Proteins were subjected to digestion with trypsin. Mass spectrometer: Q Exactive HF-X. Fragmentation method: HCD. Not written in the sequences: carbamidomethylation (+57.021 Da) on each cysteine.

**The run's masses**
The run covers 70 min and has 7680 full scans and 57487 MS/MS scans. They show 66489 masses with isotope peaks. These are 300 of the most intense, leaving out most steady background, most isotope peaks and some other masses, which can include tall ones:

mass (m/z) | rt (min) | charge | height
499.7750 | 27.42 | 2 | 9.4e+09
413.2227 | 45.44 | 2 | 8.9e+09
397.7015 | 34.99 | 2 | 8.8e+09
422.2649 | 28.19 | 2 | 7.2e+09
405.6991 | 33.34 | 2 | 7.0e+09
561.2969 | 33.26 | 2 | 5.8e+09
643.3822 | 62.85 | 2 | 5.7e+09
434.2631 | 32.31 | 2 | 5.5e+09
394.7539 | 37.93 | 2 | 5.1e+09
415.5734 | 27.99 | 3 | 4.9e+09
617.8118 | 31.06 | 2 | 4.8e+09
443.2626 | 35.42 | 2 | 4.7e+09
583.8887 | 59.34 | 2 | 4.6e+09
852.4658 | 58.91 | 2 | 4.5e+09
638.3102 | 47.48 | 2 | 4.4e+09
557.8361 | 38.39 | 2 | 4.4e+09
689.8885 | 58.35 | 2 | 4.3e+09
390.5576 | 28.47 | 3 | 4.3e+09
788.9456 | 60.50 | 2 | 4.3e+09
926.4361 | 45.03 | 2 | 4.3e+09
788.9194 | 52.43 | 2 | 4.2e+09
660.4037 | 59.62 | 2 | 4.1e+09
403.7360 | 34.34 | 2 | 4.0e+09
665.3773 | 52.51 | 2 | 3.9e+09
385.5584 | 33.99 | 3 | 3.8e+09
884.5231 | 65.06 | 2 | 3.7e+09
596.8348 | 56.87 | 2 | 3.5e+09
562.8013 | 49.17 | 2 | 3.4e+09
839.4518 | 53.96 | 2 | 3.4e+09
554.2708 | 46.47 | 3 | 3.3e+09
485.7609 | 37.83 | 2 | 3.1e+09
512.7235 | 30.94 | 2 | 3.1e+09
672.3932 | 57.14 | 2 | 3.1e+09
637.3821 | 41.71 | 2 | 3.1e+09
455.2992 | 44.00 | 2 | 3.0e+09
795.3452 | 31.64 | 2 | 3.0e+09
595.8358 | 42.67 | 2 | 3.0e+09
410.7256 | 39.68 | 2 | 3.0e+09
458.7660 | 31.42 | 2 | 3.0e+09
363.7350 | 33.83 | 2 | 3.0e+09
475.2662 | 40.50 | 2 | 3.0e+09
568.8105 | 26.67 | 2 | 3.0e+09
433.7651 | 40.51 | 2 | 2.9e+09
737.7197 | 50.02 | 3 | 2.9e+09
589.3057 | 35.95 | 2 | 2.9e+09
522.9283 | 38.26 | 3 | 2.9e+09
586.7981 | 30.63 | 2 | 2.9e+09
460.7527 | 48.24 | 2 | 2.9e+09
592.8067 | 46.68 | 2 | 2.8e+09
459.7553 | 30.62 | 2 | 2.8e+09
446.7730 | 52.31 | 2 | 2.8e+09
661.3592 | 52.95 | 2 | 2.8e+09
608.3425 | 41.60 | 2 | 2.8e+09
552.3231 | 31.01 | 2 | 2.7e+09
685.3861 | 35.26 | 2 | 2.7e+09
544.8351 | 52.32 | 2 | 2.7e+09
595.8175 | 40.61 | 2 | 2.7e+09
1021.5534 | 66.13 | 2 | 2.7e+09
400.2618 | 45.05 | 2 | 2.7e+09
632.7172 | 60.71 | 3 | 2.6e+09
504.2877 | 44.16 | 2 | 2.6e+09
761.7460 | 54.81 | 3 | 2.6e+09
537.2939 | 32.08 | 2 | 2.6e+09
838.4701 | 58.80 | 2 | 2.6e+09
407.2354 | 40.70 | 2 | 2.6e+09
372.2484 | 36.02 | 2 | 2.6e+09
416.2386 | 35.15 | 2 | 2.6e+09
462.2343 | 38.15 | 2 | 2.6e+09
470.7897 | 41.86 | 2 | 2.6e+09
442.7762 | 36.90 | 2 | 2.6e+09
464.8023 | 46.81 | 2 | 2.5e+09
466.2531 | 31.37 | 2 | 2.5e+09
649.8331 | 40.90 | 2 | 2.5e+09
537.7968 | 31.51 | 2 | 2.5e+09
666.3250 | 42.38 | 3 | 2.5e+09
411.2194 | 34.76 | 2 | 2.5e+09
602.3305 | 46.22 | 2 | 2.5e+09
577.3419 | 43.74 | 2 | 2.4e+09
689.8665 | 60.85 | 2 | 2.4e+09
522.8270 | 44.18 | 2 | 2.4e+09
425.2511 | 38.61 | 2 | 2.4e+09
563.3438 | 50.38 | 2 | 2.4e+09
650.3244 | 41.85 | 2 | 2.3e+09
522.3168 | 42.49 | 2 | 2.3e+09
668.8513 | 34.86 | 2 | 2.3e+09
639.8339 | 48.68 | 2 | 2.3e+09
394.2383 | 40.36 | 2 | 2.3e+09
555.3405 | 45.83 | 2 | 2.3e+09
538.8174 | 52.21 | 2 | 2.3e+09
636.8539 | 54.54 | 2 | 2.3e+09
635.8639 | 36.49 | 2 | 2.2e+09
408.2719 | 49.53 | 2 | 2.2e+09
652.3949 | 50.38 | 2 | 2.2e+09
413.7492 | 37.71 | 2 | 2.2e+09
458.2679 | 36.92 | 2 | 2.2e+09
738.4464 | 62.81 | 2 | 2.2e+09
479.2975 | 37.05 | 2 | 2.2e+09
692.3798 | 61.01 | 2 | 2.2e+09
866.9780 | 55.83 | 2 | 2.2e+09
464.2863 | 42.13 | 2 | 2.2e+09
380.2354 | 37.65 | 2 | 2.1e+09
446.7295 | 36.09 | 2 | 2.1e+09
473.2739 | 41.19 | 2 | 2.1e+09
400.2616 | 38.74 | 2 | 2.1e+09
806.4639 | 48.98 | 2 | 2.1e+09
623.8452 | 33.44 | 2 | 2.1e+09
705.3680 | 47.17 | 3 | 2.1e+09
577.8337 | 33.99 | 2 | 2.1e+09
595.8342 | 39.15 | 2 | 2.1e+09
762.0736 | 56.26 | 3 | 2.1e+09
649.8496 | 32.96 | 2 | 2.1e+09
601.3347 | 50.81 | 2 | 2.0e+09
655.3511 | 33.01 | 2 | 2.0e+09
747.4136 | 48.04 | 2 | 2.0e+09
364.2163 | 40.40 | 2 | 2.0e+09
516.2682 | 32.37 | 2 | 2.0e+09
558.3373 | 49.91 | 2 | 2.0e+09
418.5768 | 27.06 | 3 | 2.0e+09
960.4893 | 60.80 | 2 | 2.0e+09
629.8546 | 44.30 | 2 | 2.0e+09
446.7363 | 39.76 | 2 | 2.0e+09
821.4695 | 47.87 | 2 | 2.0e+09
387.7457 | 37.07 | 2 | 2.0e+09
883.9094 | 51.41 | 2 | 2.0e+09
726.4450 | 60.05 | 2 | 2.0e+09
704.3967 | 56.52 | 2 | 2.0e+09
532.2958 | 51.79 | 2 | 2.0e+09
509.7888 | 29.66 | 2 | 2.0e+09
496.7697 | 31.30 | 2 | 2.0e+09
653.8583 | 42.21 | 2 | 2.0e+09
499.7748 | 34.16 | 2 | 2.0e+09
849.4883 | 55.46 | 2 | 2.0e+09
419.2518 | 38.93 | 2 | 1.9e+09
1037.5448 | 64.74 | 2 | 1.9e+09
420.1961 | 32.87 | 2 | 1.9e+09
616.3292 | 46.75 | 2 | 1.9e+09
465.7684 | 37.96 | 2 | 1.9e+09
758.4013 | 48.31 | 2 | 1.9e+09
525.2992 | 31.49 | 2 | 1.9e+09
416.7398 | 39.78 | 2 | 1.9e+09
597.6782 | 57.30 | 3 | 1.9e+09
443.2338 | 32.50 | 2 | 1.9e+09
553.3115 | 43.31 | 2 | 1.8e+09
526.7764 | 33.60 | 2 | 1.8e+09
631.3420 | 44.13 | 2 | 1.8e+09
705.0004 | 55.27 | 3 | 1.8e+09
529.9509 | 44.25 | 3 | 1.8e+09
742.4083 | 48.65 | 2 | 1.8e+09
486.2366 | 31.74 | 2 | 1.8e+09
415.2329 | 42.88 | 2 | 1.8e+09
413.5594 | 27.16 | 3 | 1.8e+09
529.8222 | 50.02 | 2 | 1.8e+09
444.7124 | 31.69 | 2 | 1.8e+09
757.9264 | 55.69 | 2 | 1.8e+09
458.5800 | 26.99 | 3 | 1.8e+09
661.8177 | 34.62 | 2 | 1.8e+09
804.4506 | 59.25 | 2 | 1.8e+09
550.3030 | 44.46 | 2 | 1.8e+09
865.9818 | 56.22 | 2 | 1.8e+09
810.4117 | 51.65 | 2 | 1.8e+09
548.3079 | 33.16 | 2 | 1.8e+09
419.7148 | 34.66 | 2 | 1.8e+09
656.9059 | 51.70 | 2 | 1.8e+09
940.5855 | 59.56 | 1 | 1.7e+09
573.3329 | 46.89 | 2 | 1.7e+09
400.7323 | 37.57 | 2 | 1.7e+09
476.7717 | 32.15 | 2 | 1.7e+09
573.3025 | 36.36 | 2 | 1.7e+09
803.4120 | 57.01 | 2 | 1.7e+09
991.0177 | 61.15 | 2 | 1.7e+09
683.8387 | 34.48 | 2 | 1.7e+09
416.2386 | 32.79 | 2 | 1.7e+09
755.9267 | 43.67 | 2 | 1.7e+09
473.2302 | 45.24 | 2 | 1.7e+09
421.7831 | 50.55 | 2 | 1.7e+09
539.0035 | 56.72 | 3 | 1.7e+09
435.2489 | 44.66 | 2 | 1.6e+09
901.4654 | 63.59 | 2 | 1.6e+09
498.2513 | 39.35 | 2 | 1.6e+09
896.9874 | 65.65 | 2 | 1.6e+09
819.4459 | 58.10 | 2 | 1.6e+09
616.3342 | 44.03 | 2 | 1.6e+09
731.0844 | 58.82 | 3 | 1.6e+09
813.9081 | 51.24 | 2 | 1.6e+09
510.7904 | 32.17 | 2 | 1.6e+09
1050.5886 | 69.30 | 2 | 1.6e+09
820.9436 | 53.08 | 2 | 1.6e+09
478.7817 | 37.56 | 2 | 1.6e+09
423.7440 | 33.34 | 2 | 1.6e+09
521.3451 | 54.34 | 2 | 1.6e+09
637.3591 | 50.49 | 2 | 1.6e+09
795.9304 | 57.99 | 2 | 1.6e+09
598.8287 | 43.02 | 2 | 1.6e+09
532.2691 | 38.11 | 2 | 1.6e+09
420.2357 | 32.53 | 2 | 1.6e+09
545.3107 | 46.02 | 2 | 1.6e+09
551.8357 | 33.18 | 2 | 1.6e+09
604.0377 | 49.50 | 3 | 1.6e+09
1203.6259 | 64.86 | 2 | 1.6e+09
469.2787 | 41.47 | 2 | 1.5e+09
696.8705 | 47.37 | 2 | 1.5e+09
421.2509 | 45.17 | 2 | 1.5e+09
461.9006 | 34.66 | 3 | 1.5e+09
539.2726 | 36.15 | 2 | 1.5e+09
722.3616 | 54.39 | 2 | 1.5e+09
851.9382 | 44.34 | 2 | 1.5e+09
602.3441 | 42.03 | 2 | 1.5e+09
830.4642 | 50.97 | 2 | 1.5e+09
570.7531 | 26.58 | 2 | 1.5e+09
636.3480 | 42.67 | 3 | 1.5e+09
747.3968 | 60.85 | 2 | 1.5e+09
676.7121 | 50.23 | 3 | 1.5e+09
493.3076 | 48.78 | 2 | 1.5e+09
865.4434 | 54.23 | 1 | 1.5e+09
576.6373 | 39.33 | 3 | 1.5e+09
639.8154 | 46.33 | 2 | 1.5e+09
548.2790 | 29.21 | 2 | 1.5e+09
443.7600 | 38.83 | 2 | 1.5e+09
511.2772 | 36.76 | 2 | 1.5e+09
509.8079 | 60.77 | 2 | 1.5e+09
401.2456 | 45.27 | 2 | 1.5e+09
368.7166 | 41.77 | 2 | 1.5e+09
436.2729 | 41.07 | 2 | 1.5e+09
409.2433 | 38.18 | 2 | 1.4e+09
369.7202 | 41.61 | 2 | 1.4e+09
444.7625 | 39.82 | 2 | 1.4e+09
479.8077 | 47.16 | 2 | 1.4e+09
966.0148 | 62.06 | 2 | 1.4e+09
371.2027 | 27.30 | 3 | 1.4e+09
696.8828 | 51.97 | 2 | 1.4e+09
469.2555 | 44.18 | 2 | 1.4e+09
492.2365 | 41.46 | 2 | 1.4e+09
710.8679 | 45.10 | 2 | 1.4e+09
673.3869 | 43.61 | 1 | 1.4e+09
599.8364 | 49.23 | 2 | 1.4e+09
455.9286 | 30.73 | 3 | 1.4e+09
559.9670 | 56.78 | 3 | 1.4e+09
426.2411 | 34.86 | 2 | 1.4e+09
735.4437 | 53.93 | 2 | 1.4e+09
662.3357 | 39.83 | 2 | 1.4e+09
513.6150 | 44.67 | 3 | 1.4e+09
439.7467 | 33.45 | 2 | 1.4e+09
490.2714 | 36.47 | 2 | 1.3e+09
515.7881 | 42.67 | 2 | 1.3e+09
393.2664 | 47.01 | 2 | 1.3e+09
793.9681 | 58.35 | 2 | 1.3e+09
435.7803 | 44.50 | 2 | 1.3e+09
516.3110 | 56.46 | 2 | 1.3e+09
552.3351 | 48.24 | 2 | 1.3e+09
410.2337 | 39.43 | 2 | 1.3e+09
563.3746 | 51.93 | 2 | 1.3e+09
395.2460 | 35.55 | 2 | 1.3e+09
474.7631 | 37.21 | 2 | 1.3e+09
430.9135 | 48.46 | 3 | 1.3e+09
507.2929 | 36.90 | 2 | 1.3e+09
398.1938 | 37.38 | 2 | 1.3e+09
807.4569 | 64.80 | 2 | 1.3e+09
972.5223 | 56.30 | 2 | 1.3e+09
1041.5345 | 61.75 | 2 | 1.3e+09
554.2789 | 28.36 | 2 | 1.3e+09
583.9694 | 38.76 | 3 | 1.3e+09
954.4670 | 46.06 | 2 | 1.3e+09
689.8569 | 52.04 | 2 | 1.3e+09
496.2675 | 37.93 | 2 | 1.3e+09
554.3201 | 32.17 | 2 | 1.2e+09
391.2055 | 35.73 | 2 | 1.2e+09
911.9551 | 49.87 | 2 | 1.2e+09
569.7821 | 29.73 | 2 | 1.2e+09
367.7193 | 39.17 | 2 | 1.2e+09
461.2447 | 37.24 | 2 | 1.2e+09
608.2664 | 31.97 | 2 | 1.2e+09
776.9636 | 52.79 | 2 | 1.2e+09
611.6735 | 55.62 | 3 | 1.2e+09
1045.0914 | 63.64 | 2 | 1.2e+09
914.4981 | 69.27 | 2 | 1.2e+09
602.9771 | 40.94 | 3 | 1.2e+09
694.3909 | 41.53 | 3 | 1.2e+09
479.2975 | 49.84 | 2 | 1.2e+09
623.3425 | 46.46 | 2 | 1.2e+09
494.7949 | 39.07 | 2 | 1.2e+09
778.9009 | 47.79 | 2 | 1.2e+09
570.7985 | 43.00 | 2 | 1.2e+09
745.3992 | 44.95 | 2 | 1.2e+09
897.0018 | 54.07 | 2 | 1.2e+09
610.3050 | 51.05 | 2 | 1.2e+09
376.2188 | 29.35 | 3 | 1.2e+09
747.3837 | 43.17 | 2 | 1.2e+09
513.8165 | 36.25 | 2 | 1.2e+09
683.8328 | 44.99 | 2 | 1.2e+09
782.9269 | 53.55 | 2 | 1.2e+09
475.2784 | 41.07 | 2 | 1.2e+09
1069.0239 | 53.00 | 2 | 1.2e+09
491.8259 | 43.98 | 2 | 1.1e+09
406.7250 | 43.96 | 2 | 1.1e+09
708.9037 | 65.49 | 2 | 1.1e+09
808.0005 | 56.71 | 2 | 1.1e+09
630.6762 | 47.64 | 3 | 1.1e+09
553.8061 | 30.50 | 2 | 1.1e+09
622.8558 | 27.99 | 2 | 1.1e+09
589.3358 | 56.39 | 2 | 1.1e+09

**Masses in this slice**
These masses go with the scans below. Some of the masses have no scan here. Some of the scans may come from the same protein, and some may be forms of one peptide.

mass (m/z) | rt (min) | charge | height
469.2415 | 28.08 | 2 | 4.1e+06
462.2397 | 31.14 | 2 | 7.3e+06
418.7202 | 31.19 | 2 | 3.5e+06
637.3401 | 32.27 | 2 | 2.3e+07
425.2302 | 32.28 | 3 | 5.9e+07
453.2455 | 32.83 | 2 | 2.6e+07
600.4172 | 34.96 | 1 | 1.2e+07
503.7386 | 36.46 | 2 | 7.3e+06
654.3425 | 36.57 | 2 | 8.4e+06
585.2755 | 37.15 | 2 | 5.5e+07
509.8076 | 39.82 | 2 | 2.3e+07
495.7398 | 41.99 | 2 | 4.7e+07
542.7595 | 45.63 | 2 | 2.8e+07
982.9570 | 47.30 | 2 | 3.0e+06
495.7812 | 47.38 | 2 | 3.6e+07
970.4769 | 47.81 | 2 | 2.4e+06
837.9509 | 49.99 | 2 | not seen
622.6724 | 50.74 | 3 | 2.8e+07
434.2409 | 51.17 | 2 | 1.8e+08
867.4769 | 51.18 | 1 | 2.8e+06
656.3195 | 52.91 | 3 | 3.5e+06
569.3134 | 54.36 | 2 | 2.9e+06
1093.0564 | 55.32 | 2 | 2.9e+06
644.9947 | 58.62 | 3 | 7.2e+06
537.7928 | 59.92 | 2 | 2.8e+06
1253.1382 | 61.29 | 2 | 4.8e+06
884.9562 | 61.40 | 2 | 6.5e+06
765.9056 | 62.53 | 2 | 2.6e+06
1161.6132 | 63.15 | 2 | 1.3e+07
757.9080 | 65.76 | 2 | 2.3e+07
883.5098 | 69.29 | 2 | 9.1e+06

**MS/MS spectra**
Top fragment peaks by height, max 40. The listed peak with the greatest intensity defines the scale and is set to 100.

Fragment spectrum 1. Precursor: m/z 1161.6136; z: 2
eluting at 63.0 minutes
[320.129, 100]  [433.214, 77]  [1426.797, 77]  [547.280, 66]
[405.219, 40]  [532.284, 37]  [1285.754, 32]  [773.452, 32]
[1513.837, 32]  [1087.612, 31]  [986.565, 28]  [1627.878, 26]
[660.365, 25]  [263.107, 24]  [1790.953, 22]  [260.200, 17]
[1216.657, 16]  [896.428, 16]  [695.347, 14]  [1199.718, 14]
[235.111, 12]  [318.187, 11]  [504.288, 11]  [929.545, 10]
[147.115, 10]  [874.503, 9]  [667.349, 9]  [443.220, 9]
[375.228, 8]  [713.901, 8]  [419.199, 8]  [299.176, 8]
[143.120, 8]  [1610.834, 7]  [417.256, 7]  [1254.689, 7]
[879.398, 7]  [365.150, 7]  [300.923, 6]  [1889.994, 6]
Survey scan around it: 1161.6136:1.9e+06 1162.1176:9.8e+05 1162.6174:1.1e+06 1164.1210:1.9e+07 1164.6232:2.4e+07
Proposed peptide: DFGIVYNSPLETGGVLIGDDIK
Confidence in the match: high, 99%
From: Polyisoprenoid-binding protein (BTBSAS_160019, A0A1D2LJM3)
Fragment assignments: b3 320.129 | b4 433.214 | y14 1426.797 | y5 547.280 | a4 405.219 | b5 532.284 | y7 773.452 | y15 1513.837 | y11 1087.612 | y10 986.565 | y16 1627.878 | y6 660.365 | b2 263.107 | y17 1790.953 | y2 260.200 | y12 1216.657 | b8 896.428 | b6 695.347 | a2 235.111 | int FGI 318.187 | a5 504.288 | y9 929.545 | y1 147.115 | y3 375.228 | y14++ 713.901 | y16-NH3 1610.834 | int FGIV 417.256 | b8-NH3 879.398 | int YNS 365.150 | y18 1889.994

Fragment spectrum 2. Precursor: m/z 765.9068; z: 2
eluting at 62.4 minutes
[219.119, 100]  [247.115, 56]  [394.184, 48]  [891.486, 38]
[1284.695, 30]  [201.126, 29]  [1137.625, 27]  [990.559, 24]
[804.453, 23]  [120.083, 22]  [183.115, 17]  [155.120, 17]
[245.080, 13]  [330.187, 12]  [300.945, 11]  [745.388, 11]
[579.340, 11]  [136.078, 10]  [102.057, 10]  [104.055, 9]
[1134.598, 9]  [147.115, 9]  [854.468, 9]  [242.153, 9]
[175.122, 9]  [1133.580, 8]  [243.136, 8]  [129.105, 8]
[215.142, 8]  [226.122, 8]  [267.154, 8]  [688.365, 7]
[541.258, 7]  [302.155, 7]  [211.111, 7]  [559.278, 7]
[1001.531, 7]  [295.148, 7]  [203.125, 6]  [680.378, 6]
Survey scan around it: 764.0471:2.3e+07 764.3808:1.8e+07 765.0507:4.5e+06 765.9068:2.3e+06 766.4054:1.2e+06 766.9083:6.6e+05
Proposed peptide: M(ox)VFFVSPQWFVK
Confidence in the match: high, 99%
From: Protein DltD (dltD, A0A291KH91)
Fragment assignments: a2 219.119 | b2 247.115 | b3 394.184 | y7 891.486 | y10 1284.695 | y9 1137.625 | y8 990.559 | y6 804.453 | Imm-F 120.083 | b2-CH4SO 183.115 | b3-CH4SO 330.187 | y4 579.340 | Imm-M 104.055 | y1 147.115 | y1-H2O 129.105 | int PQ 226.122 | int FF-CO 267.154 | b4 541.258 | int PQWF 559.278 | int FF 295.148

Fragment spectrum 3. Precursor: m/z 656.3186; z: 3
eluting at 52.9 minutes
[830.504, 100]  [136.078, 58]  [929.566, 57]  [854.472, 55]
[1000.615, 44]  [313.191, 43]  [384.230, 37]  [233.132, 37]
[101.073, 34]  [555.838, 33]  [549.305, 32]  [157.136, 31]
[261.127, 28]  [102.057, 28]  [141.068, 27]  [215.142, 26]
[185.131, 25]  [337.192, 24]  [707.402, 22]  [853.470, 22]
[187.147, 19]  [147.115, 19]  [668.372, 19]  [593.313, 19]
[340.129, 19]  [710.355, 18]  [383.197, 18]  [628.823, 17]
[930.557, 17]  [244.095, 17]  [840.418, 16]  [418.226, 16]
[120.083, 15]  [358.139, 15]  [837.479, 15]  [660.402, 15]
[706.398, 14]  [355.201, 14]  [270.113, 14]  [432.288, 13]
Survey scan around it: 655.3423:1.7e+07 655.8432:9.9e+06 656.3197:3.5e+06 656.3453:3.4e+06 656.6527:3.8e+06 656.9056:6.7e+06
Proposed peptide: GTEPYYMQDTIHLGWR
Confidence in the match: fairly high, 90%
From: Protein DltD (dltD, A0A291KH91)
Fragment assignments: Imm-Y 136.078 | Imm-Q 101.073 | Imm-E 102.057 | b2-H2O 141.068 | y5 668.372 | y11++ 710.355 | y10++ 628.823 | y13++ 840.418 | y3 418.226 | b3-H2O 270.113
Likely also present: ALQAVGLEVTAIK, charge 2, m/z 656.90; its peaks: y1 147.115 | b2 185.131 | b3 313.191 | b4 384.230 | y4 432.288 | y6 660.402 | y8 830.504 | y10 1000.615

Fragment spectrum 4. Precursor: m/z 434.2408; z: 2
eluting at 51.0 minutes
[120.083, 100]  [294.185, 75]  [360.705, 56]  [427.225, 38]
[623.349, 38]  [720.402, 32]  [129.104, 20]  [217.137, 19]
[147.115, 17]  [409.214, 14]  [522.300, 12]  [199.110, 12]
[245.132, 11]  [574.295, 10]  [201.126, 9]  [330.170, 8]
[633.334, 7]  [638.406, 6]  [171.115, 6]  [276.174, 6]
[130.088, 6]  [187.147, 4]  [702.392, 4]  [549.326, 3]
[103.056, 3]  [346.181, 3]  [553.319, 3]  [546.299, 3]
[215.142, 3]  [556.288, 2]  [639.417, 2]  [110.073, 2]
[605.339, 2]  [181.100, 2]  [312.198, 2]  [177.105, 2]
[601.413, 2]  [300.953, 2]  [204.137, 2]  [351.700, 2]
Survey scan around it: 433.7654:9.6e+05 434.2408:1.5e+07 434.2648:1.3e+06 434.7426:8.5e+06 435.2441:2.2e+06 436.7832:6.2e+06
Proposed peptide: FPTIDFK
Confidence in the match: high, 99%
From: Polyisoprenoid-binding protein (BTBSAS_160019, A0A1D2LJM3)
Fragment assignments: Imm-F 120.083 | y2 294.185 | y6++ 360.705 | int PTID 427.225 | y5 623.349 | y6 720.402 | y1-H2O 129.104 | a2 217.137 | y1 147.115 | y3 409.214 | y4 522.300 | int PT 199.110 | b2 245.132 | b5 574.295 | int TID 330.170 | int PT-CO 171.115 | y2-H2O 276.174 | y1-NH3 130.088 | int TI-CO 187.147 | y6-H2O 702.392 | b3 346.181 | a5 546.299 | int TI 215.142 | b5-H2O 556.288 | y5-H2O 605.339 | int PT-H2O 181.100 | int PTI 312.198 | y6-H2O++ 351.700

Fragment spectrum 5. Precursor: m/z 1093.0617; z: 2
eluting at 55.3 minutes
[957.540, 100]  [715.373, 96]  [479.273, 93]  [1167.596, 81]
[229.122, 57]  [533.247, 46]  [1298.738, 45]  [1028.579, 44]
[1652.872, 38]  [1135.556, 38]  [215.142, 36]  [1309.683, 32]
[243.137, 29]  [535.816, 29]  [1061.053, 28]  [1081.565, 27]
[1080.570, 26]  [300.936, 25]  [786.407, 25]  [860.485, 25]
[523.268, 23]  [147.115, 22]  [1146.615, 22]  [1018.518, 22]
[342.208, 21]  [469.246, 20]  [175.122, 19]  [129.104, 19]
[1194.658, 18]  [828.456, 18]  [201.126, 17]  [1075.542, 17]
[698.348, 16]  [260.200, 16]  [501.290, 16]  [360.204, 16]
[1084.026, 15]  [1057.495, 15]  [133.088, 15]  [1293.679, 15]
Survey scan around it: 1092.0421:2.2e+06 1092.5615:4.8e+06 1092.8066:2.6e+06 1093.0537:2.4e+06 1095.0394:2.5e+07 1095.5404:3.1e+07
Proposed peptide: AAM(ox)KDPQFIPFFGSSELQR
Confidence in the match: low, 60%
Other possibilities: none of these, low, 40%
From: Protein DltD (dltD, A0A291KH91), if the peptide is right
Fragment assignments: y10 1167.596 | b5 533.247 | y14 1652.872 | parent-CH4SO++ 1061.053 | b9 1018.518 | b5-CH4SO 469.246 | y1 175.122

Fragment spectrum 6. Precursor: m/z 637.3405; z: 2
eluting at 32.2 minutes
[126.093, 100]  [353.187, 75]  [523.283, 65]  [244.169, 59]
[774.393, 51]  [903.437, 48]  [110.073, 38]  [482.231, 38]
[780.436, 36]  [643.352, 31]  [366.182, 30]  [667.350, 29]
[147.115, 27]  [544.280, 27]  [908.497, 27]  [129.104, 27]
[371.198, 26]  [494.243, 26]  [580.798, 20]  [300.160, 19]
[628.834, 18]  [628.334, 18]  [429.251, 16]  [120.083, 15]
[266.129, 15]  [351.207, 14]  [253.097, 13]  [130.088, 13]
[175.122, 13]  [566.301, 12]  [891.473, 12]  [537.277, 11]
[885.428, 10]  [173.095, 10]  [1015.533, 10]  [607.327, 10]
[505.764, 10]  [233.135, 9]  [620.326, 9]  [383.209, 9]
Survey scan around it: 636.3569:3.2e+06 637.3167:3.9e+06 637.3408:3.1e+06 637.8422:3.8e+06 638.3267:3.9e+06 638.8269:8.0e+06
Proposed peptide: IDHQITSQGFK
Confidence in the match: high, 99%
From: Protein DltD (dltD, A0A291KH91)
Fragment assignments: y9++ 523.283 | Imm-H 110.073 | y7 780.436 | b3 366.182 | y6 667.350 | y1 147.115 | y8 908.497 | y1-H2O 129.104 | b4 494.243 | y10++ 580.798 | parent-H2O++ isotope 628.834 | parent-H2O++ 628.334 | Imm-F 120.083 | int HQ 266.129 | y3 351.207 | int DH 253.097 | y1-NH3 130.088 | y5 566.301 | y8-NH3 891.473 | b5 607.327

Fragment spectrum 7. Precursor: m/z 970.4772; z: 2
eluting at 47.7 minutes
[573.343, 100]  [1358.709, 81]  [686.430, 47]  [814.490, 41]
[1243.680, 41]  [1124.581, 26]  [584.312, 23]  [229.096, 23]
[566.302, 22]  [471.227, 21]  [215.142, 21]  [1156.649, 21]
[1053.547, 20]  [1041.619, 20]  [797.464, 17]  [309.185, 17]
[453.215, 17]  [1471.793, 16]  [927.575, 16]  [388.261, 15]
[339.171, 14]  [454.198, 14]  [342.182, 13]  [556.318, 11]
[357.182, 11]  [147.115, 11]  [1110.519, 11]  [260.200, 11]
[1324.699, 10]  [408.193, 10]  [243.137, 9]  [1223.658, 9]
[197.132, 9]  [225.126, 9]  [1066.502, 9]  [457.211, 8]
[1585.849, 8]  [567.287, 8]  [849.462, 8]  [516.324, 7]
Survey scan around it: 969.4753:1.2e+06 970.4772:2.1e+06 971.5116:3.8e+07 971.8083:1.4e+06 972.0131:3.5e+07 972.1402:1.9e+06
Proposed peptide: NPMDGTTVAGFSANTTISR
Confidence in the match: low, 60%
Other possibilities: none of these, low, 40%
From: Polyisoprenoid-binding protein (BTBSAS_160019, A0A1D2LJM3), if the peptide is right
Fragment assignments: y11 1124.581 | y10 1053.547 | y13 1324.699 | y12 1223.658

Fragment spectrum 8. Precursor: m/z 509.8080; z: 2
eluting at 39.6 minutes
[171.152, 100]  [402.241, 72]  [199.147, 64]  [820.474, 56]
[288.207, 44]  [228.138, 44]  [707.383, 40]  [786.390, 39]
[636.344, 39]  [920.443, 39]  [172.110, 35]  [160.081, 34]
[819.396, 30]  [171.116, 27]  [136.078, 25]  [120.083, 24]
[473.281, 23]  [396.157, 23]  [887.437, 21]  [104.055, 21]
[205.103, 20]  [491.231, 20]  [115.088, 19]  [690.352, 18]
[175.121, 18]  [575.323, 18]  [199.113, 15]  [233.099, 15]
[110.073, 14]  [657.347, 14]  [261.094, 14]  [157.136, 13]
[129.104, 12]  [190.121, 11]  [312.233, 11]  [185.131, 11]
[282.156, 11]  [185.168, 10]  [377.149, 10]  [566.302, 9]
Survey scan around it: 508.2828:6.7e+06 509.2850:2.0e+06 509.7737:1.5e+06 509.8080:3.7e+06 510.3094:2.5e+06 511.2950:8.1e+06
Proposed peptide: VVLAYAPSAK
Confidence in the match: fairly high, 90%
From: 5-deoxy-glucuronate isomerase (iolB, A0A1D2LCL4)
Fragment assignments: a2 171.152 | y4 402.241 | b2 199.147 | y8 820.474 | y5-H2O++ 228.138 | y7 707.383 | y6 636.344 | Imm-Y 136.078 | y5 473.281 | y7-NH3 690.352 | y1-H2O 129.104 | b3 312.233

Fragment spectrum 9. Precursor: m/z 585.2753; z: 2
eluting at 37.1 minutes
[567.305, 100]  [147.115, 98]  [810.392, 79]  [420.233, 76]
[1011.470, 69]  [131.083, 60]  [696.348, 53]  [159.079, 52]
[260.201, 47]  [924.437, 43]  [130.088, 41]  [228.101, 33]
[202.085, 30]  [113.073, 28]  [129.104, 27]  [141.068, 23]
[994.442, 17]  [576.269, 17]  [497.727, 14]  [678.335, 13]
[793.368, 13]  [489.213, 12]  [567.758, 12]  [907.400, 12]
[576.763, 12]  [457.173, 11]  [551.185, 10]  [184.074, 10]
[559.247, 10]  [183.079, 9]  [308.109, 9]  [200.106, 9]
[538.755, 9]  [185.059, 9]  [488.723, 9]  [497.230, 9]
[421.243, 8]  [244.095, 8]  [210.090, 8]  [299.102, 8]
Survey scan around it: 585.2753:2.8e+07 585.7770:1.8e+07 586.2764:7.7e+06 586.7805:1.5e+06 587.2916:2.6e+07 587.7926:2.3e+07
Proposed peptide: GTSNNEFCIK
Confidence in the match: high, 99%
From: Protein DltD (dltD, A0A291KH91)
Fragment assignments: y4 567.305 | y1 147.115 | y6 810.392 | y3 420.233 | y8 1011.470 | a2 131.083 | y5 696.348 | b2 159.079 | y2 260.201 | y7 924.437 | y1-NH3 130.088 | b3-H2O 228.101 | int SN 202.085 | y1-H2O 129.104 | b2-H2O 141.068 | y8-NH3 994.442 | parent-H2O++ 576.269 | y8-NH3++ 497.727 | y5-H2O 678.335 | y6-NH3 793.368 | parent-NH3++ 576.763 | b5-NH3 457.173 | int SN-H2O 184.074 | int FC 308.109 | y8-H2O++ 497.230 | int NE 244.095

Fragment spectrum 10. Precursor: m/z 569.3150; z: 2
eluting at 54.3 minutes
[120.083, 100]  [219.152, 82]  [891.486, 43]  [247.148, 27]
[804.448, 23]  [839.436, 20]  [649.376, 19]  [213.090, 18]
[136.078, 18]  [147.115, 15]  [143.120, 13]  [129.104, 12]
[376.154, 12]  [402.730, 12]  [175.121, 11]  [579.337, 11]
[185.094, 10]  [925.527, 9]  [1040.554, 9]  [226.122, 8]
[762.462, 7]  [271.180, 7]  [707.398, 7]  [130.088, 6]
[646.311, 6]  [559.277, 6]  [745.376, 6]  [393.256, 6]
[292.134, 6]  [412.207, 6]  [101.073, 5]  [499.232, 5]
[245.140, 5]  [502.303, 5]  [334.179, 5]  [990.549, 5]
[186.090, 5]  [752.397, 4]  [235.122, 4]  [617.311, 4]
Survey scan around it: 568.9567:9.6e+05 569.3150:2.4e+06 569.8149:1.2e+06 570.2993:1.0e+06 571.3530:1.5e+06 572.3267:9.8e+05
Relative to scan 2, this peptide measures about 393.18 Da lighter. Recurring here: that scan's y1, y4, y6, y7 and y8.
Proposed peptide: FVSPQWFVK
Confidence in the match: high, 99%
From: Protein DltD (dltD, A0A291KH91)
Fragment assignments: Imm-F 120.083 | a2 219.152 | y7 891.486 | b2 247.148 | y6 804.448 | y1 147.115 | y1-H2O 129.104 | y6++ 402.730 | y4 579.337 | int SP 185.094 | int PQ 226.122 | y5 707.398 | y1-NH3 130.088 | int PQWF 559.277 | b6 745.376 | y3 393.256 | int PQW 412.207 | Imm-Q 101.073 | b3 334.179 | y8 990.549

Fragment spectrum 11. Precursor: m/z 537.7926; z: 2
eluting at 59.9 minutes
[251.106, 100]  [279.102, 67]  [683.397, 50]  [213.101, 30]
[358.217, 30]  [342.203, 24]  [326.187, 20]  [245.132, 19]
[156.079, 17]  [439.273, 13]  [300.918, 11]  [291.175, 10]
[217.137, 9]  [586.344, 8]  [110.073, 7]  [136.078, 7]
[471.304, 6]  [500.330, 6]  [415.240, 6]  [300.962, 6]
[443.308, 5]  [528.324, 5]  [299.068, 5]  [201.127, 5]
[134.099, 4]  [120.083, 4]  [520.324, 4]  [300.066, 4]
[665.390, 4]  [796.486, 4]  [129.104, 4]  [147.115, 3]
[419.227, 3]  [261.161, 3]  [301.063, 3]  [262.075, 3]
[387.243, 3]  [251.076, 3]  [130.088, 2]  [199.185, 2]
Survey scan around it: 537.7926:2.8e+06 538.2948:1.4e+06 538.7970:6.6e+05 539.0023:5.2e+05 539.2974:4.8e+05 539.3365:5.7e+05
Proposed peptide: DYIPFLIGH
Confidence in the match: high, 99%
From: Protein DltD (dltD, A0A291KH91)
Fragment assignments: a2 251.106 | b2 279.102 | y6 683.397 | y2 213.101 | int IPF 358.217 | y6++ 342.203 | y3 326.187 | int PF 245.132 | y1 156.079 | y4 439.273 | int PF-CO 217.137 | y5 586.344 | Imm-H 110.073 | Imm-Y 136.078 | int IPFL 471.304 | int PFLIG 528.324 | Imm-F 120.083 | y7 796.486 | int FL 261.161

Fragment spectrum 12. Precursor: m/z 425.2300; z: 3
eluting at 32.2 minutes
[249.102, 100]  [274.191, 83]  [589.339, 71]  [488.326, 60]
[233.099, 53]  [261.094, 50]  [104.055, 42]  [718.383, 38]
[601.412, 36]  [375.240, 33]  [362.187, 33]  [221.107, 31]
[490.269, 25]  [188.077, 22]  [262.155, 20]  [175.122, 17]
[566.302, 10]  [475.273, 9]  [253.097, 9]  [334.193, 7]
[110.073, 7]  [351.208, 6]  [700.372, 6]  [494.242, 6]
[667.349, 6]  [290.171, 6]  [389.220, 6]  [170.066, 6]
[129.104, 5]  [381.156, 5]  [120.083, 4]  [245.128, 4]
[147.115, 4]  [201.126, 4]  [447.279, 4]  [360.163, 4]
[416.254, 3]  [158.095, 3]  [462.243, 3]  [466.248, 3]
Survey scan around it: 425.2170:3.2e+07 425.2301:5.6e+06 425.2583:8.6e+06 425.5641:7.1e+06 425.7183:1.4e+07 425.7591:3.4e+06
The same neutral mass as scan 6, in a different charge state and at about the same time. Shared peaks include that scan's b4, y1, y3, y5 and y6.
Proposed peptide: IDHQITSQGFK
Confidence in the match: fairly high, 90%
From: Protein DltD (dltD, A0A291KH91)
Fragment assignments: y5 566.302 | Imm-H 110.073 | y3 351.208 | b4 494.242 | y6 667.349 | y1-H2O 129.104 | Imm-F 120.083 | y1 147.115 | a2 201.126 | y4-NH3 462.243 | a4 466.248
Likely also present: MEVTDVR, charge 2, m/z 425.22; its peaks: y1 175.122 | b2 261.094 | y2 274.191 | b3 360.163 | y3 389.220 | y4 490.269 | y5 589.339 | y6 718.383

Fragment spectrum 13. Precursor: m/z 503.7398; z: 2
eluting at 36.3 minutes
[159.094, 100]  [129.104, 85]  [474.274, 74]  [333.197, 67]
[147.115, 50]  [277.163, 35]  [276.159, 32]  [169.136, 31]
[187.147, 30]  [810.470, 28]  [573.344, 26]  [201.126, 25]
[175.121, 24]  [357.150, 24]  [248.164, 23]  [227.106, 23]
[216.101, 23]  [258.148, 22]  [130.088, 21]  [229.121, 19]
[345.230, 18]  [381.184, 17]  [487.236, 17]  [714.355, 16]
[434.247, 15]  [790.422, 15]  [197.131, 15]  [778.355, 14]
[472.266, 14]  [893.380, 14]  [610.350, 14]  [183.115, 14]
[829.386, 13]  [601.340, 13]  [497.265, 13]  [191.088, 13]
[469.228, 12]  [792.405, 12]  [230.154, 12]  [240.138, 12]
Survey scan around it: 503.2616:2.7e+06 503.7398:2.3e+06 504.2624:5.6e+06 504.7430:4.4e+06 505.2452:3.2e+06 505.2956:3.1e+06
Proposed peptide: IDSYFM(ox)SK
Confidence in the match: high, 99%
From: Protein DltD (dltD, A0A291KH91)
Fragment assignments: y1-H2O 129.104 | y1 147.115 | a2 201.126 | y1-NH3 130.088 | b2 229.121 | y3 381.184 | y6-CH4SO 714.355 | y6 778.355 | y7 893.380 | y7-CH4SO 829.386

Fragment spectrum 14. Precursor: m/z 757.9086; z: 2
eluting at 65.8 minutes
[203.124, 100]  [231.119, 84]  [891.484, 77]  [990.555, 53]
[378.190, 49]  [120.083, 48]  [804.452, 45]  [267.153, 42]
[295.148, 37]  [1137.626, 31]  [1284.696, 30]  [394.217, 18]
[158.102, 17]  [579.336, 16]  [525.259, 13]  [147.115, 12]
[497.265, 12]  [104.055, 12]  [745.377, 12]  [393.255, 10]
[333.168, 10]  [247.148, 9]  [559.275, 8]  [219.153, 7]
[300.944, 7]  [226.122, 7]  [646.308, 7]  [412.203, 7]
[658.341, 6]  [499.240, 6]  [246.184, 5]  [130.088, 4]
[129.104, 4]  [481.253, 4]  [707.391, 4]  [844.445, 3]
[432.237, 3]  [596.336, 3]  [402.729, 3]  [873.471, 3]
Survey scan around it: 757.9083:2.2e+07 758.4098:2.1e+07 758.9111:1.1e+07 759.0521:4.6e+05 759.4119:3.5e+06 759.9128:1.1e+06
Against scan 2, the neutral mass is about 16.00 Da lighter. Shared peaks include scan 2's y1, y4, y6, y7, y8, y9 and y10. Moved by the same mass: scan 2's b2 to 231.119, b3 to 378.190, b4 to 525.259.
Proposed peptide: MVFFVSPQWFVK
Confidence in the match: high, 99%
From: Protein DltD (dltD, A0A291KH91)
Fragment assignments: a2 203.124 | b2 231.119 | y7 891.484 | y8 990.555 | b3 378.190 | Imm-F 120.083 | y6 804.452 | int FF-CO 267.153 | int FF 295.148 | y9 1137.626 | y10 1284.696 | y6-NH3++ 394.217 | y4 579.336 | b4 525.259 | y1 147.115 | a4 497.265 | Imm-M 104.055 | y3 393.255 | int VF 247.148 | int PQWF 559.275 | int VF-CO 219.153 | int PQ 226.122 | int PQW 412.203 | int PQWFV 658.341 | int SPQW 499.240 | y2 246.184 | y1-NH3 130.088 | y1-H2O 129.104 | int FFVS 481.253 | y5 707.391 | y6++ 402.729 | y7-H2O 873.471

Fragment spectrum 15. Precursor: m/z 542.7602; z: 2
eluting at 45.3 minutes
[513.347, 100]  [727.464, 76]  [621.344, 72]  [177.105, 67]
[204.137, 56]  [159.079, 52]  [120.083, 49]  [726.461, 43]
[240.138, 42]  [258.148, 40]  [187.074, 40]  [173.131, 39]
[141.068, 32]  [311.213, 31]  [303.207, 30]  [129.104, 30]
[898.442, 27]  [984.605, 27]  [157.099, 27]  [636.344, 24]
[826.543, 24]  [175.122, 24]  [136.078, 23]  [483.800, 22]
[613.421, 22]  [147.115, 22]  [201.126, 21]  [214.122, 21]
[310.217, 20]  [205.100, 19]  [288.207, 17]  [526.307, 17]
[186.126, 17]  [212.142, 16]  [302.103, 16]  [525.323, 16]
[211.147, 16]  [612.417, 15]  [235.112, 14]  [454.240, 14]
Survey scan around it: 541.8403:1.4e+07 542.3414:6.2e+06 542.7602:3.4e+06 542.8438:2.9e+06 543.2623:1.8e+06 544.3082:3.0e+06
Proposed peptide: GEDFFNVEK
Confidence in the match: high, 99%
From: Polyisoprenoid-binding protein (BTBSAS_160019, A0A1D2LJM3)
Fragment assignments: a2 159.079 | Imm-F 120.083 | y2-H2O 258.148 | b2 187.074 | y1-H2O 129.104 | y7 898.442 | y5 636.344 | y1 147.115 | b3 302.103
Likely also present: VGTVNVPLVGK, charge 2, m/z 541.84; its peaks: b2 157.099 | y2 204.137 | y3 303.207 | y5 513.347 | y6 612.417 | y7 726.461

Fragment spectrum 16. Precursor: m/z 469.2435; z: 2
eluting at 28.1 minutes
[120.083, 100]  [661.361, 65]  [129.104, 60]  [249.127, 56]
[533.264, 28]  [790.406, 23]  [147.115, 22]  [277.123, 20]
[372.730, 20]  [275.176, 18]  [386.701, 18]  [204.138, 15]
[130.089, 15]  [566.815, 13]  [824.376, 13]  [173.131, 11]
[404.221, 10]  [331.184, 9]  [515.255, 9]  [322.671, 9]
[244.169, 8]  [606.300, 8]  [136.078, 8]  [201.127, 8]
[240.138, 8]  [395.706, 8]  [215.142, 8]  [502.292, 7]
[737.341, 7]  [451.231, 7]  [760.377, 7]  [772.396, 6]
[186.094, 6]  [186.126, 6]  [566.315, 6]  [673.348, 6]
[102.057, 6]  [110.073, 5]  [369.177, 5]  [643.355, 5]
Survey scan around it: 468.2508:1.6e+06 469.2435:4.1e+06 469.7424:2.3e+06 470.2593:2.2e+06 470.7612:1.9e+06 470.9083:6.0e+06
Proposed peptide: FETREQK
Confidence in the match: low, 60%
Other possibilities: none of these, low, 40%
From: ATP-binding protein (MX635_00760, A0AAW8R5Q0, Carnobacterium divergens), if the peptide is right
Fragment assignments: Imm-F 120.083 | y5 661.361 | y1-H2O 129.104 | a2 249.127 | y6 790.406 | y1 147.115 | b2 277.123 | y2 275.176 | y6-H2O++ 386.701 | y1-NH3 130.089 | y3 404.221 | y5++ 331.184 | y5-NH3++ 322.671 | y6++ 395.706 | y6-H2O 772.396 | Imm-E 102.057 | y5-H2O 643.355

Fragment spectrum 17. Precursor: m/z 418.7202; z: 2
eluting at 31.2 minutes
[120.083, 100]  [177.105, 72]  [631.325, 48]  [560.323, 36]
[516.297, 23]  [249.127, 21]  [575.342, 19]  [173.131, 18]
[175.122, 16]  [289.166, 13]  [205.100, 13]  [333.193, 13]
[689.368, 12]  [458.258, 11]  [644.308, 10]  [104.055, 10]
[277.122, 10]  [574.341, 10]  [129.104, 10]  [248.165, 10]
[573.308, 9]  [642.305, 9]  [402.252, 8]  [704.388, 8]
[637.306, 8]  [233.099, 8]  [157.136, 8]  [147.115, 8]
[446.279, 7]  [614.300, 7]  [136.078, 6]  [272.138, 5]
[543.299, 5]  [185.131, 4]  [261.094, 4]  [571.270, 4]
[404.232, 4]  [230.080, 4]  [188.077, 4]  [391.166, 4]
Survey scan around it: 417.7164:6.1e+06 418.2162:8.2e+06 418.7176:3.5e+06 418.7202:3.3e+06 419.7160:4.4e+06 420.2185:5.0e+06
Proposed peptide: FENIGTR
Confidence in the match: fairly high, 90%
From: 5-deoxy-glucuronate isomerase (iolB, A0A1D2LCL4)
Fragment assignments: Imm-F 120.083 | y5 560.323 | a2 249.127 | y1 175.122 | y3 333.193 | y6 689.368 | b6-H2O 644.308 | b2 277.122 | y4 446.279 | y5-NH3 543.299 | b3 391.166

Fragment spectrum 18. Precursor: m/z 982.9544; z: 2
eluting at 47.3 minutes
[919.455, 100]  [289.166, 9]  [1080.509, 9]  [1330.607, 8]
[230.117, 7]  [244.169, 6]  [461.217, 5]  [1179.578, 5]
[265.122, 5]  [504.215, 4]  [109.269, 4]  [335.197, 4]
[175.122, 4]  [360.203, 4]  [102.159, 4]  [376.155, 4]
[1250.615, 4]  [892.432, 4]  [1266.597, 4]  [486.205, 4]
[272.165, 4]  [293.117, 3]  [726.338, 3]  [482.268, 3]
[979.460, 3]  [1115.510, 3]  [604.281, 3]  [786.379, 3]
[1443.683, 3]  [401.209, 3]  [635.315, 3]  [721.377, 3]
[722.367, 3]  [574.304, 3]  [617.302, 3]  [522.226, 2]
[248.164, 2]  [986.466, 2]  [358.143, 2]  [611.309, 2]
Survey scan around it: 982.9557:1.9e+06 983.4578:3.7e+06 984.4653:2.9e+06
Proposed peptide: EYTQLSQEM(ox)LDEFSTK
Confidence in the match: high, 99%
From: Protein DltD (dltD, A0A291KH91)
Fragment assignments: y11 1330.607 | y10-CH4SO 1179.578 | a2 265.122 | b4-H2O 504.215 | y3 335.197 | b3-H2O 376.155 | y11-CH4SO 1266.597 | b2 293.117 | y6 726.338 | y4 482.268 | b8 979.460 | y9 1115.510 | y13++ 786.379 | y12 1443.683 | b5 635.315 | b5-H2O 617.302 | b4 522.226 | y2 248.164 | y8 986.466 | y5 611.309

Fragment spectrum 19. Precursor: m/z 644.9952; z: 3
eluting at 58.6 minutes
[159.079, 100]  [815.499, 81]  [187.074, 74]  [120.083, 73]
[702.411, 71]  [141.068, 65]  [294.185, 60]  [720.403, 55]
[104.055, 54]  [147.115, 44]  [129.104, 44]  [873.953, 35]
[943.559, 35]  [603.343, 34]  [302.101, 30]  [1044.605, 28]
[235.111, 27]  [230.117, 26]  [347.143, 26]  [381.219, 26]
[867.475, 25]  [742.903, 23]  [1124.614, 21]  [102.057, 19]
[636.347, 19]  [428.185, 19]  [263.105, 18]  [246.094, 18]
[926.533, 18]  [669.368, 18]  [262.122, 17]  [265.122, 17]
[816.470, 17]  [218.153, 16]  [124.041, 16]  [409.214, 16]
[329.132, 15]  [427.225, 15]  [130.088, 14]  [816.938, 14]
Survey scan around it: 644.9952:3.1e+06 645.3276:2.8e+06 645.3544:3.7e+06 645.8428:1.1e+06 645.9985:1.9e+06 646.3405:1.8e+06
Against scan 15, this peptide measures about 848.46 Da heavier. The peaks in common include scan 15's b2, b3 and y1.
Proposed peptide: GEDFFNVEKFPTIDFK
Confidence in the match: high, 99%
From: Polyisoprenoid-binding protein (BTBSAS_160019, A0A1D2LJM3)
Fragment assignments: a2 159.079 | b2 187.074 | Imm-F 120.083 | y2 294.185 | y6 720.403 | y1 147.115 | y1-H2O 129.104 | y14++ 873.953 | y10-H2O++ 603.343 | b3 302.101 | int DF-CO 235.111 | y7 867.475 | y12++ 742.903 | y9 1124.614 | Imm-E 102.057 | int DF 263.105 | y11++ 669.368 | int FN 262.122 | y3 409.214 | int PTID 427.225 | y1-NH3 130.088
Likely also present: GGMTQLVDELVK, charge 2, m/z 645.35; its peaks: b3 246.094 | b4 347.143 | y6 702.411 | y7 815.499 | y8 943.559 | y9 1044.605

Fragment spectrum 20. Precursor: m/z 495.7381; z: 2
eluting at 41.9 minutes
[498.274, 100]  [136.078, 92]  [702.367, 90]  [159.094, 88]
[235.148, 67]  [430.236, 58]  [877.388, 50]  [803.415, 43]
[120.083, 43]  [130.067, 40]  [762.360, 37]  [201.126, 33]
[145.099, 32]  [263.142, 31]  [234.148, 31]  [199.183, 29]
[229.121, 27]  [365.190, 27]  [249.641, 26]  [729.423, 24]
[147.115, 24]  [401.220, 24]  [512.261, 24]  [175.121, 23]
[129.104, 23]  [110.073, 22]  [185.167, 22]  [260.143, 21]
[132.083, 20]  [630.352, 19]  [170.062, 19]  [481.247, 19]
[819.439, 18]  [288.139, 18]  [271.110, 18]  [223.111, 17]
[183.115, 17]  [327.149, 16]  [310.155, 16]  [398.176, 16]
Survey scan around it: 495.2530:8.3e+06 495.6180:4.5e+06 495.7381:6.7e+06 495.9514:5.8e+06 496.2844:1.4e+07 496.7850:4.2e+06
Against scan 13, this peptide measures about 16.00 Da lighter. Recurring here: scan 13's b2 and y1. Shifted by that mass: that scan's y3 to 365.190, y6 to 762.360, y7 to 877.388.
Proposed peptide: IDSYFMSK
Confidence in the match: fairly high, 90%
From: Protein DltD (dltD, A0A291KH91)
Fragment assignments: Imm-Y 136.078 | y7 877.388 | Imm-F 120.083 | y6 762.360 | a2 201.126 | y2 234.148 | b2 229.121 | y3 365.190 | y1 147.115 | y4 512.261 | y1-H2O 129.104 | int SYF 398.176
Likely also present: WTGFPPER, charge 2, m/z 495.25; its peaks: y1 175.121 | b2 288.139 | y3 401.220 | y4 498.274 | y6 702.367 | y7 803.415

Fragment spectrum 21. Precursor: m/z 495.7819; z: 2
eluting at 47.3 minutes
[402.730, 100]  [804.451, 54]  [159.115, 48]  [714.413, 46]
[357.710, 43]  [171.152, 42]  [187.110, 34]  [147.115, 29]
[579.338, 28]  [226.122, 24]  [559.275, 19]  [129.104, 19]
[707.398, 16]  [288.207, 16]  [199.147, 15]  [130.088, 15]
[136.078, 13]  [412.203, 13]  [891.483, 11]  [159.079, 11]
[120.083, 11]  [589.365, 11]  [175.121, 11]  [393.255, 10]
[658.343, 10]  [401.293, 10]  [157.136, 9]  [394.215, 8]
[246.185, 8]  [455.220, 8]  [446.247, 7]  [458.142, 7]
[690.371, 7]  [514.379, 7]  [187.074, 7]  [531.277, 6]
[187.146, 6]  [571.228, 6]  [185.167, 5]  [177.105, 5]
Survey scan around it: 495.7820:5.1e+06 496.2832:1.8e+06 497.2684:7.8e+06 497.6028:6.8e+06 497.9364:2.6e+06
Against scan 10, this peptide measures about 147.07 Da lighter. The peaks in common include scan 10's y1, y3, y4, y5, y6, y6++ and y7. Moved by the same mass: that scan's b3 to 187.110 (b2 here).
Proposed peptide: VSPQWFVK
Confidence in the match: high, 99%
From: Protein DltD (dltD, A0A291KH91)
Fragment assignments: y6++ 402.730 | y6 804.451 | a2 159.115 | b2 187.110 | y1 147.115 | y4 579.338 | int PQ 226.122 | int PQWF 559.275 | y1-H2O 129.104 | y5 707.398 | y1-NH3 130.088 | int PQW 412.203 | y7 891.483 | Imm-F 120.083 | y3 393.255 | int PQWFV 658.343 | b4-H2O 394.215 | y2 246.185 | y7++ 446.247 | y5-NH3 690.371

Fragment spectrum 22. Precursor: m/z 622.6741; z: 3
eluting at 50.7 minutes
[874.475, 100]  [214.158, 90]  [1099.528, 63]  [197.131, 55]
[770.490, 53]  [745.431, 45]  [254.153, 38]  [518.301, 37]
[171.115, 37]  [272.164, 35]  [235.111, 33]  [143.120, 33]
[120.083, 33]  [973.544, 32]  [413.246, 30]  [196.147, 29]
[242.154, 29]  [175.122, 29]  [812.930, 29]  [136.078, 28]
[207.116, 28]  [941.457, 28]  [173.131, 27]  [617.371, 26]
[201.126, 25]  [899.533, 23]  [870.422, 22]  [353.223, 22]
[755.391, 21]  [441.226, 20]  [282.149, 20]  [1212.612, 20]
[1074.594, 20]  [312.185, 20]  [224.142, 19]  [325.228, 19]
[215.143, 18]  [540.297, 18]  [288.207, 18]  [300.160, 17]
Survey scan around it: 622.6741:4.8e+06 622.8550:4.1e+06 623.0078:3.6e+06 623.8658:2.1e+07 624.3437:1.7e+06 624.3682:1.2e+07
Proposed peptide: QLPTTLISAADNTVEHR
Confidence in the match: high, 99%
From: 5-deoxy-glucuronate isomerase (iolB, A0A1D2LCL4)
Fragment assignments: a2 214.158 | y10 1099.528 | int LPTT 413.246 | b2 242.154 | y1 175.122 | y15++ 812.930 | y8 941.457 | y7 870.422 | y6 755.391 | y3 441.226 | int PTT-H2O 282.149 | y11 1212.612 | y2 312.185 | b2-H2O 224.142 | y4 540.297 | int PTT 300.160
Likely also present: GLTVEQVTELR, charge 2, m/z 622.86; its peaks: b2 171.115 | b3 272.164 | y2 288.207 | y4 518.301 | y5 617.371 | y6 745.431 | y7 874.475 | y8 973.544 | y9 1074.594

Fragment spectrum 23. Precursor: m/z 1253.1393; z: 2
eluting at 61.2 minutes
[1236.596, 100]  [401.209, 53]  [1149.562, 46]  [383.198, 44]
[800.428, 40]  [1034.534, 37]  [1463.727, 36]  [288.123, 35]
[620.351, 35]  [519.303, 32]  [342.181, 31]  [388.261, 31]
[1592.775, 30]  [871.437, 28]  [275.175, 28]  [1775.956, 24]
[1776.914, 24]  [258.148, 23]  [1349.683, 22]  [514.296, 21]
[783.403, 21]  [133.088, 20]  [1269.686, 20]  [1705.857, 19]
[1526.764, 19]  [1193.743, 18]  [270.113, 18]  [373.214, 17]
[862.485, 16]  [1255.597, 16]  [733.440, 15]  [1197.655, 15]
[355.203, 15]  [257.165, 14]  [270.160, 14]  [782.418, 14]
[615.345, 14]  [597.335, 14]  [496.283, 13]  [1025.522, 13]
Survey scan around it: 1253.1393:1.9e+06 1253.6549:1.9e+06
Proposed peptide: ADTIITNALENISN(deam)GDELTMIQK
Confidence in the match: high, 99%
From: Protein DltD (dltD, A0A291KH91)
Fragment assignments: y11 1236.596 | b4 401.209 | y10 1149.562 | b4-H2O 383.198 | b8 800.428 | y9 1034.534 | y13 1463.727 | b3 288.123 | y5 620.351 | y4 519.303 | y3 388.261 | y14 1592.775 | y2 275.175 | y2-NH3 258.148 | y12 1349.683 | b5 514.296 | b8-NH3 783.403 | b12 1269.686 | y15 1705.857 | b3-H2O 270.113 | a4 373.214 | y7 862.485 | y6 733.440 | y2-H2O 257.165 | b8-H2O 782.418 | b6 615.345 | b6-H2O 597.335 | b5-H2O 496.283 | b10-NH3 1025.522

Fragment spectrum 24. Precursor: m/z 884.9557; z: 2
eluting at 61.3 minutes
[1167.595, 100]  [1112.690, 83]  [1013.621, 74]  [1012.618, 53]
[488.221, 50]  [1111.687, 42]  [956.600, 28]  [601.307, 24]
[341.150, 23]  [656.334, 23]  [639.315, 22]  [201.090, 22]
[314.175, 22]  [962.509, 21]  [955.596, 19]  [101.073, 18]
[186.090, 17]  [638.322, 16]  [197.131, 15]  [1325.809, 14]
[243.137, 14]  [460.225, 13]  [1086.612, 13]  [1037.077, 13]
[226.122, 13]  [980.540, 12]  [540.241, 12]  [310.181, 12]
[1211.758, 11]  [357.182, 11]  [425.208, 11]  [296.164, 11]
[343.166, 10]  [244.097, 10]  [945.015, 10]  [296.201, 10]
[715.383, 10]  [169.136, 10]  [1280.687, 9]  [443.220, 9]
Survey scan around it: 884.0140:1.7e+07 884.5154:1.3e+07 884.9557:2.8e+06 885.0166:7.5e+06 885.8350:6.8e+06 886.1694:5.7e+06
Proposed peptide: DPQFIPFFGSSELQR as its M+1 isotope
Confidence in the match: low, 55%
Other possibilities: none of these, low, 45%
From: Protein DltD (dltD, A0A291KH91), if the peptide is right
Fragment assignments: y10 1167.595 | b4 488.221 | b5 601.307 | b3 341.150 | Imm-Q 101.073 | a4 460.225 | y11 1280.687

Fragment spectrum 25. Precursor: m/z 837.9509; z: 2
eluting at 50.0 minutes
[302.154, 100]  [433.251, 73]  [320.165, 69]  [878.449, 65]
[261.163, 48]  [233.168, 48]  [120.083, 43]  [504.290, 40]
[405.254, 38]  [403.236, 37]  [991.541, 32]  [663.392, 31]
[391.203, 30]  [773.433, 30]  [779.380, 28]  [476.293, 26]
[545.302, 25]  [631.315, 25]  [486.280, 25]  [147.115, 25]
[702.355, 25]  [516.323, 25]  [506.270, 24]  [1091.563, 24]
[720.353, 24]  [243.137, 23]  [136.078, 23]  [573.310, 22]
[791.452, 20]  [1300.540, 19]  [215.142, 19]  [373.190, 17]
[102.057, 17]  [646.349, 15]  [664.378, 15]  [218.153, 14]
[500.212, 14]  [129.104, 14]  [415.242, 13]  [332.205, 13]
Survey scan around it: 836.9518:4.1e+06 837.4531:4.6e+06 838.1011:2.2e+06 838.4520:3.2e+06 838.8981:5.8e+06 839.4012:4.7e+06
Proposed peptide: DSTRLTLENEINAAK
Confidence in the match: medium, 80%
Other possibilities: none of these, very low, 20%
Fragment assignments: y4 403.236 | y1 147.115 | y5 516.323 | b5 573.310 | Imm-E 102.057 | y2 218.153 | y1-H2O 129.104

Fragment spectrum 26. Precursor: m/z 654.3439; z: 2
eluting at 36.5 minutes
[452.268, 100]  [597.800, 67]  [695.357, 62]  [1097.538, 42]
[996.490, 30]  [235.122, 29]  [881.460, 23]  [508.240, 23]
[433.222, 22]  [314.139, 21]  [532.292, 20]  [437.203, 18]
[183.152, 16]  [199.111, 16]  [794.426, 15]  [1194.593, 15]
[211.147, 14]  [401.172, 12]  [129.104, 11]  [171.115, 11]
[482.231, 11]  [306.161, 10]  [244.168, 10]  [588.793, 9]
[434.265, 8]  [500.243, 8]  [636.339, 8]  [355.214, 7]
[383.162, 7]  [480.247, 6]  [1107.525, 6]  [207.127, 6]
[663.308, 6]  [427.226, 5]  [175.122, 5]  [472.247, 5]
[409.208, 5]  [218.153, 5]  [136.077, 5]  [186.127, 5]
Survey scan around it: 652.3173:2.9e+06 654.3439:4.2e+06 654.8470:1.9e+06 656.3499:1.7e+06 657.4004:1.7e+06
Proposed peptide: IPTDSVYVSNGR
Confidence in the match: high, 99%
From: 5-deoxy-glucuronate isomerase (iolB, A0A1D2LCL4)
Fragment assignments: y11++ 597.800 | y6 695.357 | y10 1097.538 | y9 996.490 | y8 881.460 | y4 433.222 | int PTD 314.139 | y5 532.292 | a2 183.152 | int PT 199.111 | y7 794.426 | y11 1194.593 | b2 211.147 | int PTDS 401.172 | int PT-CO 171.115 | y11-H2O++ 588.793 | int PTDSV 500.243 | int PTDSVY 663.308 | b4 427.226 | y1 175.122 | Imm-Y 136.077

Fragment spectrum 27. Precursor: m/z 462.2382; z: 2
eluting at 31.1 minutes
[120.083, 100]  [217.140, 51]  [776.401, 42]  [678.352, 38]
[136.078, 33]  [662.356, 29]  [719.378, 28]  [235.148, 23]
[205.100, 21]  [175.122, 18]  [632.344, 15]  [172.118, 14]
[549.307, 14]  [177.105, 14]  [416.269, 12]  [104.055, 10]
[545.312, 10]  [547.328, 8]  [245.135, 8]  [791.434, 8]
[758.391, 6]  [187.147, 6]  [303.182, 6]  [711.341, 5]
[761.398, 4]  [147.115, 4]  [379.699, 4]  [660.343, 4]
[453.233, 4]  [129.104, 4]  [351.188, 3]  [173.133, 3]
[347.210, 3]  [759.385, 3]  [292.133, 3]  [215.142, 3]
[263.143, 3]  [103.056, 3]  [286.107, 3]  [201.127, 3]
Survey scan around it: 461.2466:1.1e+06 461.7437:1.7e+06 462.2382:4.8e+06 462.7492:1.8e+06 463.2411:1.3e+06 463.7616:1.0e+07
Proposed peptide: FGSSELQR
Confidence in the match: high, 99%
From: Protein DltD (dltD, A0A291KH91)
Fragment assignments: Imm-F 120.083 | y7 776.401 | y6 719.378 | b2 205.100 | y1 175.122 | y5 632.344 | a2 177.105 | y3 416.269 | y4 545.312 | y7-H2O 758.391 | y2 303.182 | y7-H2O++ 379.699 | parent-H2O++ 453.233 | y6-H2O++ 351.188 | b3 292.133

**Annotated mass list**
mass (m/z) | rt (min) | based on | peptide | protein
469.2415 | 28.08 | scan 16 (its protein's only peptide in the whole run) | FETREQK (uncertain) | ATP-binding protein (A0AAW8R5Q0), if the peptide is right (rests on one peptide)
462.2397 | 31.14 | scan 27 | FGSSELQR | dltD
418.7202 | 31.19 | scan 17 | FENIGTR | iolB
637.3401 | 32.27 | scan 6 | IDHQITSQGFK | dltD
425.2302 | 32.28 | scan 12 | IDHQITSQGFK | dltD
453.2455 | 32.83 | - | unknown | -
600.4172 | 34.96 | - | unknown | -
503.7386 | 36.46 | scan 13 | IDSYFM(ox)SK | dltD
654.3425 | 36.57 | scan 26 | IPTDSVYVSNGR | iolB
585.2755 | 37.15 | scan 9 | GTSNNEFCIK | dltD
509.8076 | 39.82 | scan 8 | VVLAYAPSAK | iolB
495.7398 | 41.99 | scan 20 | IDSYFMSK | dltD
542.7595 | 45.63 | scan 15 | GEDFFNVEK | Polyisoprenoid-binding protein (A0A1D2LJM3)
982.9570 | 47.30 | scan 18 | EYTQLSQEM(ox)LDEFSTK | dltD
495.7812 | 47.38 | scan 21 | VSPQWFVK | dltD
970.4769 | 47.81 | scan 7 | NPMDGTTVAGFSANTTISR (uncertain) | Polyisoprenoid-binding protein (A0A1D2LJM3), if the peptide is right
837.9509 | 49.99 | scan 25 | DSTRLTLENEINAAK (uncertain) | -
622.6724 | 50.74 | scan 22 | QLPTTLISAADNTVEHR | iolB
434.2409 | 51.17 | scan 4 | FPTIDFK | Polyisoprenoid-binding protein (A0A1D2LJM3)
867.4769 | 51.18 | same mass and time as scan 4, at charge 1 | FPTIDFK | Polyisoprenoid-binding protein (A0A1D2LJM3)
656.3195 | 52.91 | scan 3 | GTEPYYMQDTIHLGWR | dltD
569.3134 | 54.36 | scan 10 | FVSPQWFVK | dltD
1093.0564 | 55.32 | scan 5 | AAM(ox)KDPQFIPFFGSSELQR (uncertain) | dltD, if the peptide is right
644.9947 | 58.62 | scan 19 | GEDFFNVEKFPTIDFK | Polyisoprenoid-binding protein (A0A1D2LJM3)
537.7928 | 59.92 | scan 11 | DYIPFLIGH | dltD
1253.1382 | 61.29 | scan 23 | ADTIITNALENISN(deam)GDELTMIQK | dltD
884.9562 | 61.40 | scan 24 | DPQFIPFFGSSELQR as its M+1 isotope (uncertain) | dltD, if the peptide is right
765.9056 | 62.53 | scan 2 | M(ox)VFFVSPQWFVK | dltD
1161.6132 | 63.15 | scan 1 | DFGIVYNSPLETGGVLIGDDIK | Polyisoprenoid-binding protein (A0A1D2LJM3)
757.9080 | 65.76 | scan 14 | MVFFVSPQWFVK | dltD
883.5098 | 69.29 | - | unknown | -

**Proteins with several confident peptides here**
- Scans 1, 4, 15 and 19: 4 peptides of Polyisoprenoid-binding protein (BTBSAS_160019, A0A1D2LJM3). These scans cover residues 72-87 and 146-167 of its 178 residues. Scan 7 may belong here too.
- Scans 2, 3, 6, 9, 10, 11, 12, 13, 14, 18, 20, 21, 23 and 27: 11 peptides of Protein DltD (dltD, A0A291KH91). These scans cover residues 68-75, 91-99, 123-134, 180-202, 258-267, 327-353, 361-376 and 401-408 of its 414 residues. Scans 5 and 24 may belong here too.
- Scans 8, 17, 22 and 26: 4 peptides of 5-deoxy-glucuronate isomerase (iolB, A0A1D2LCL4). These scans cover residues 69-75, 82-93 and 105-131 of its 268 residues.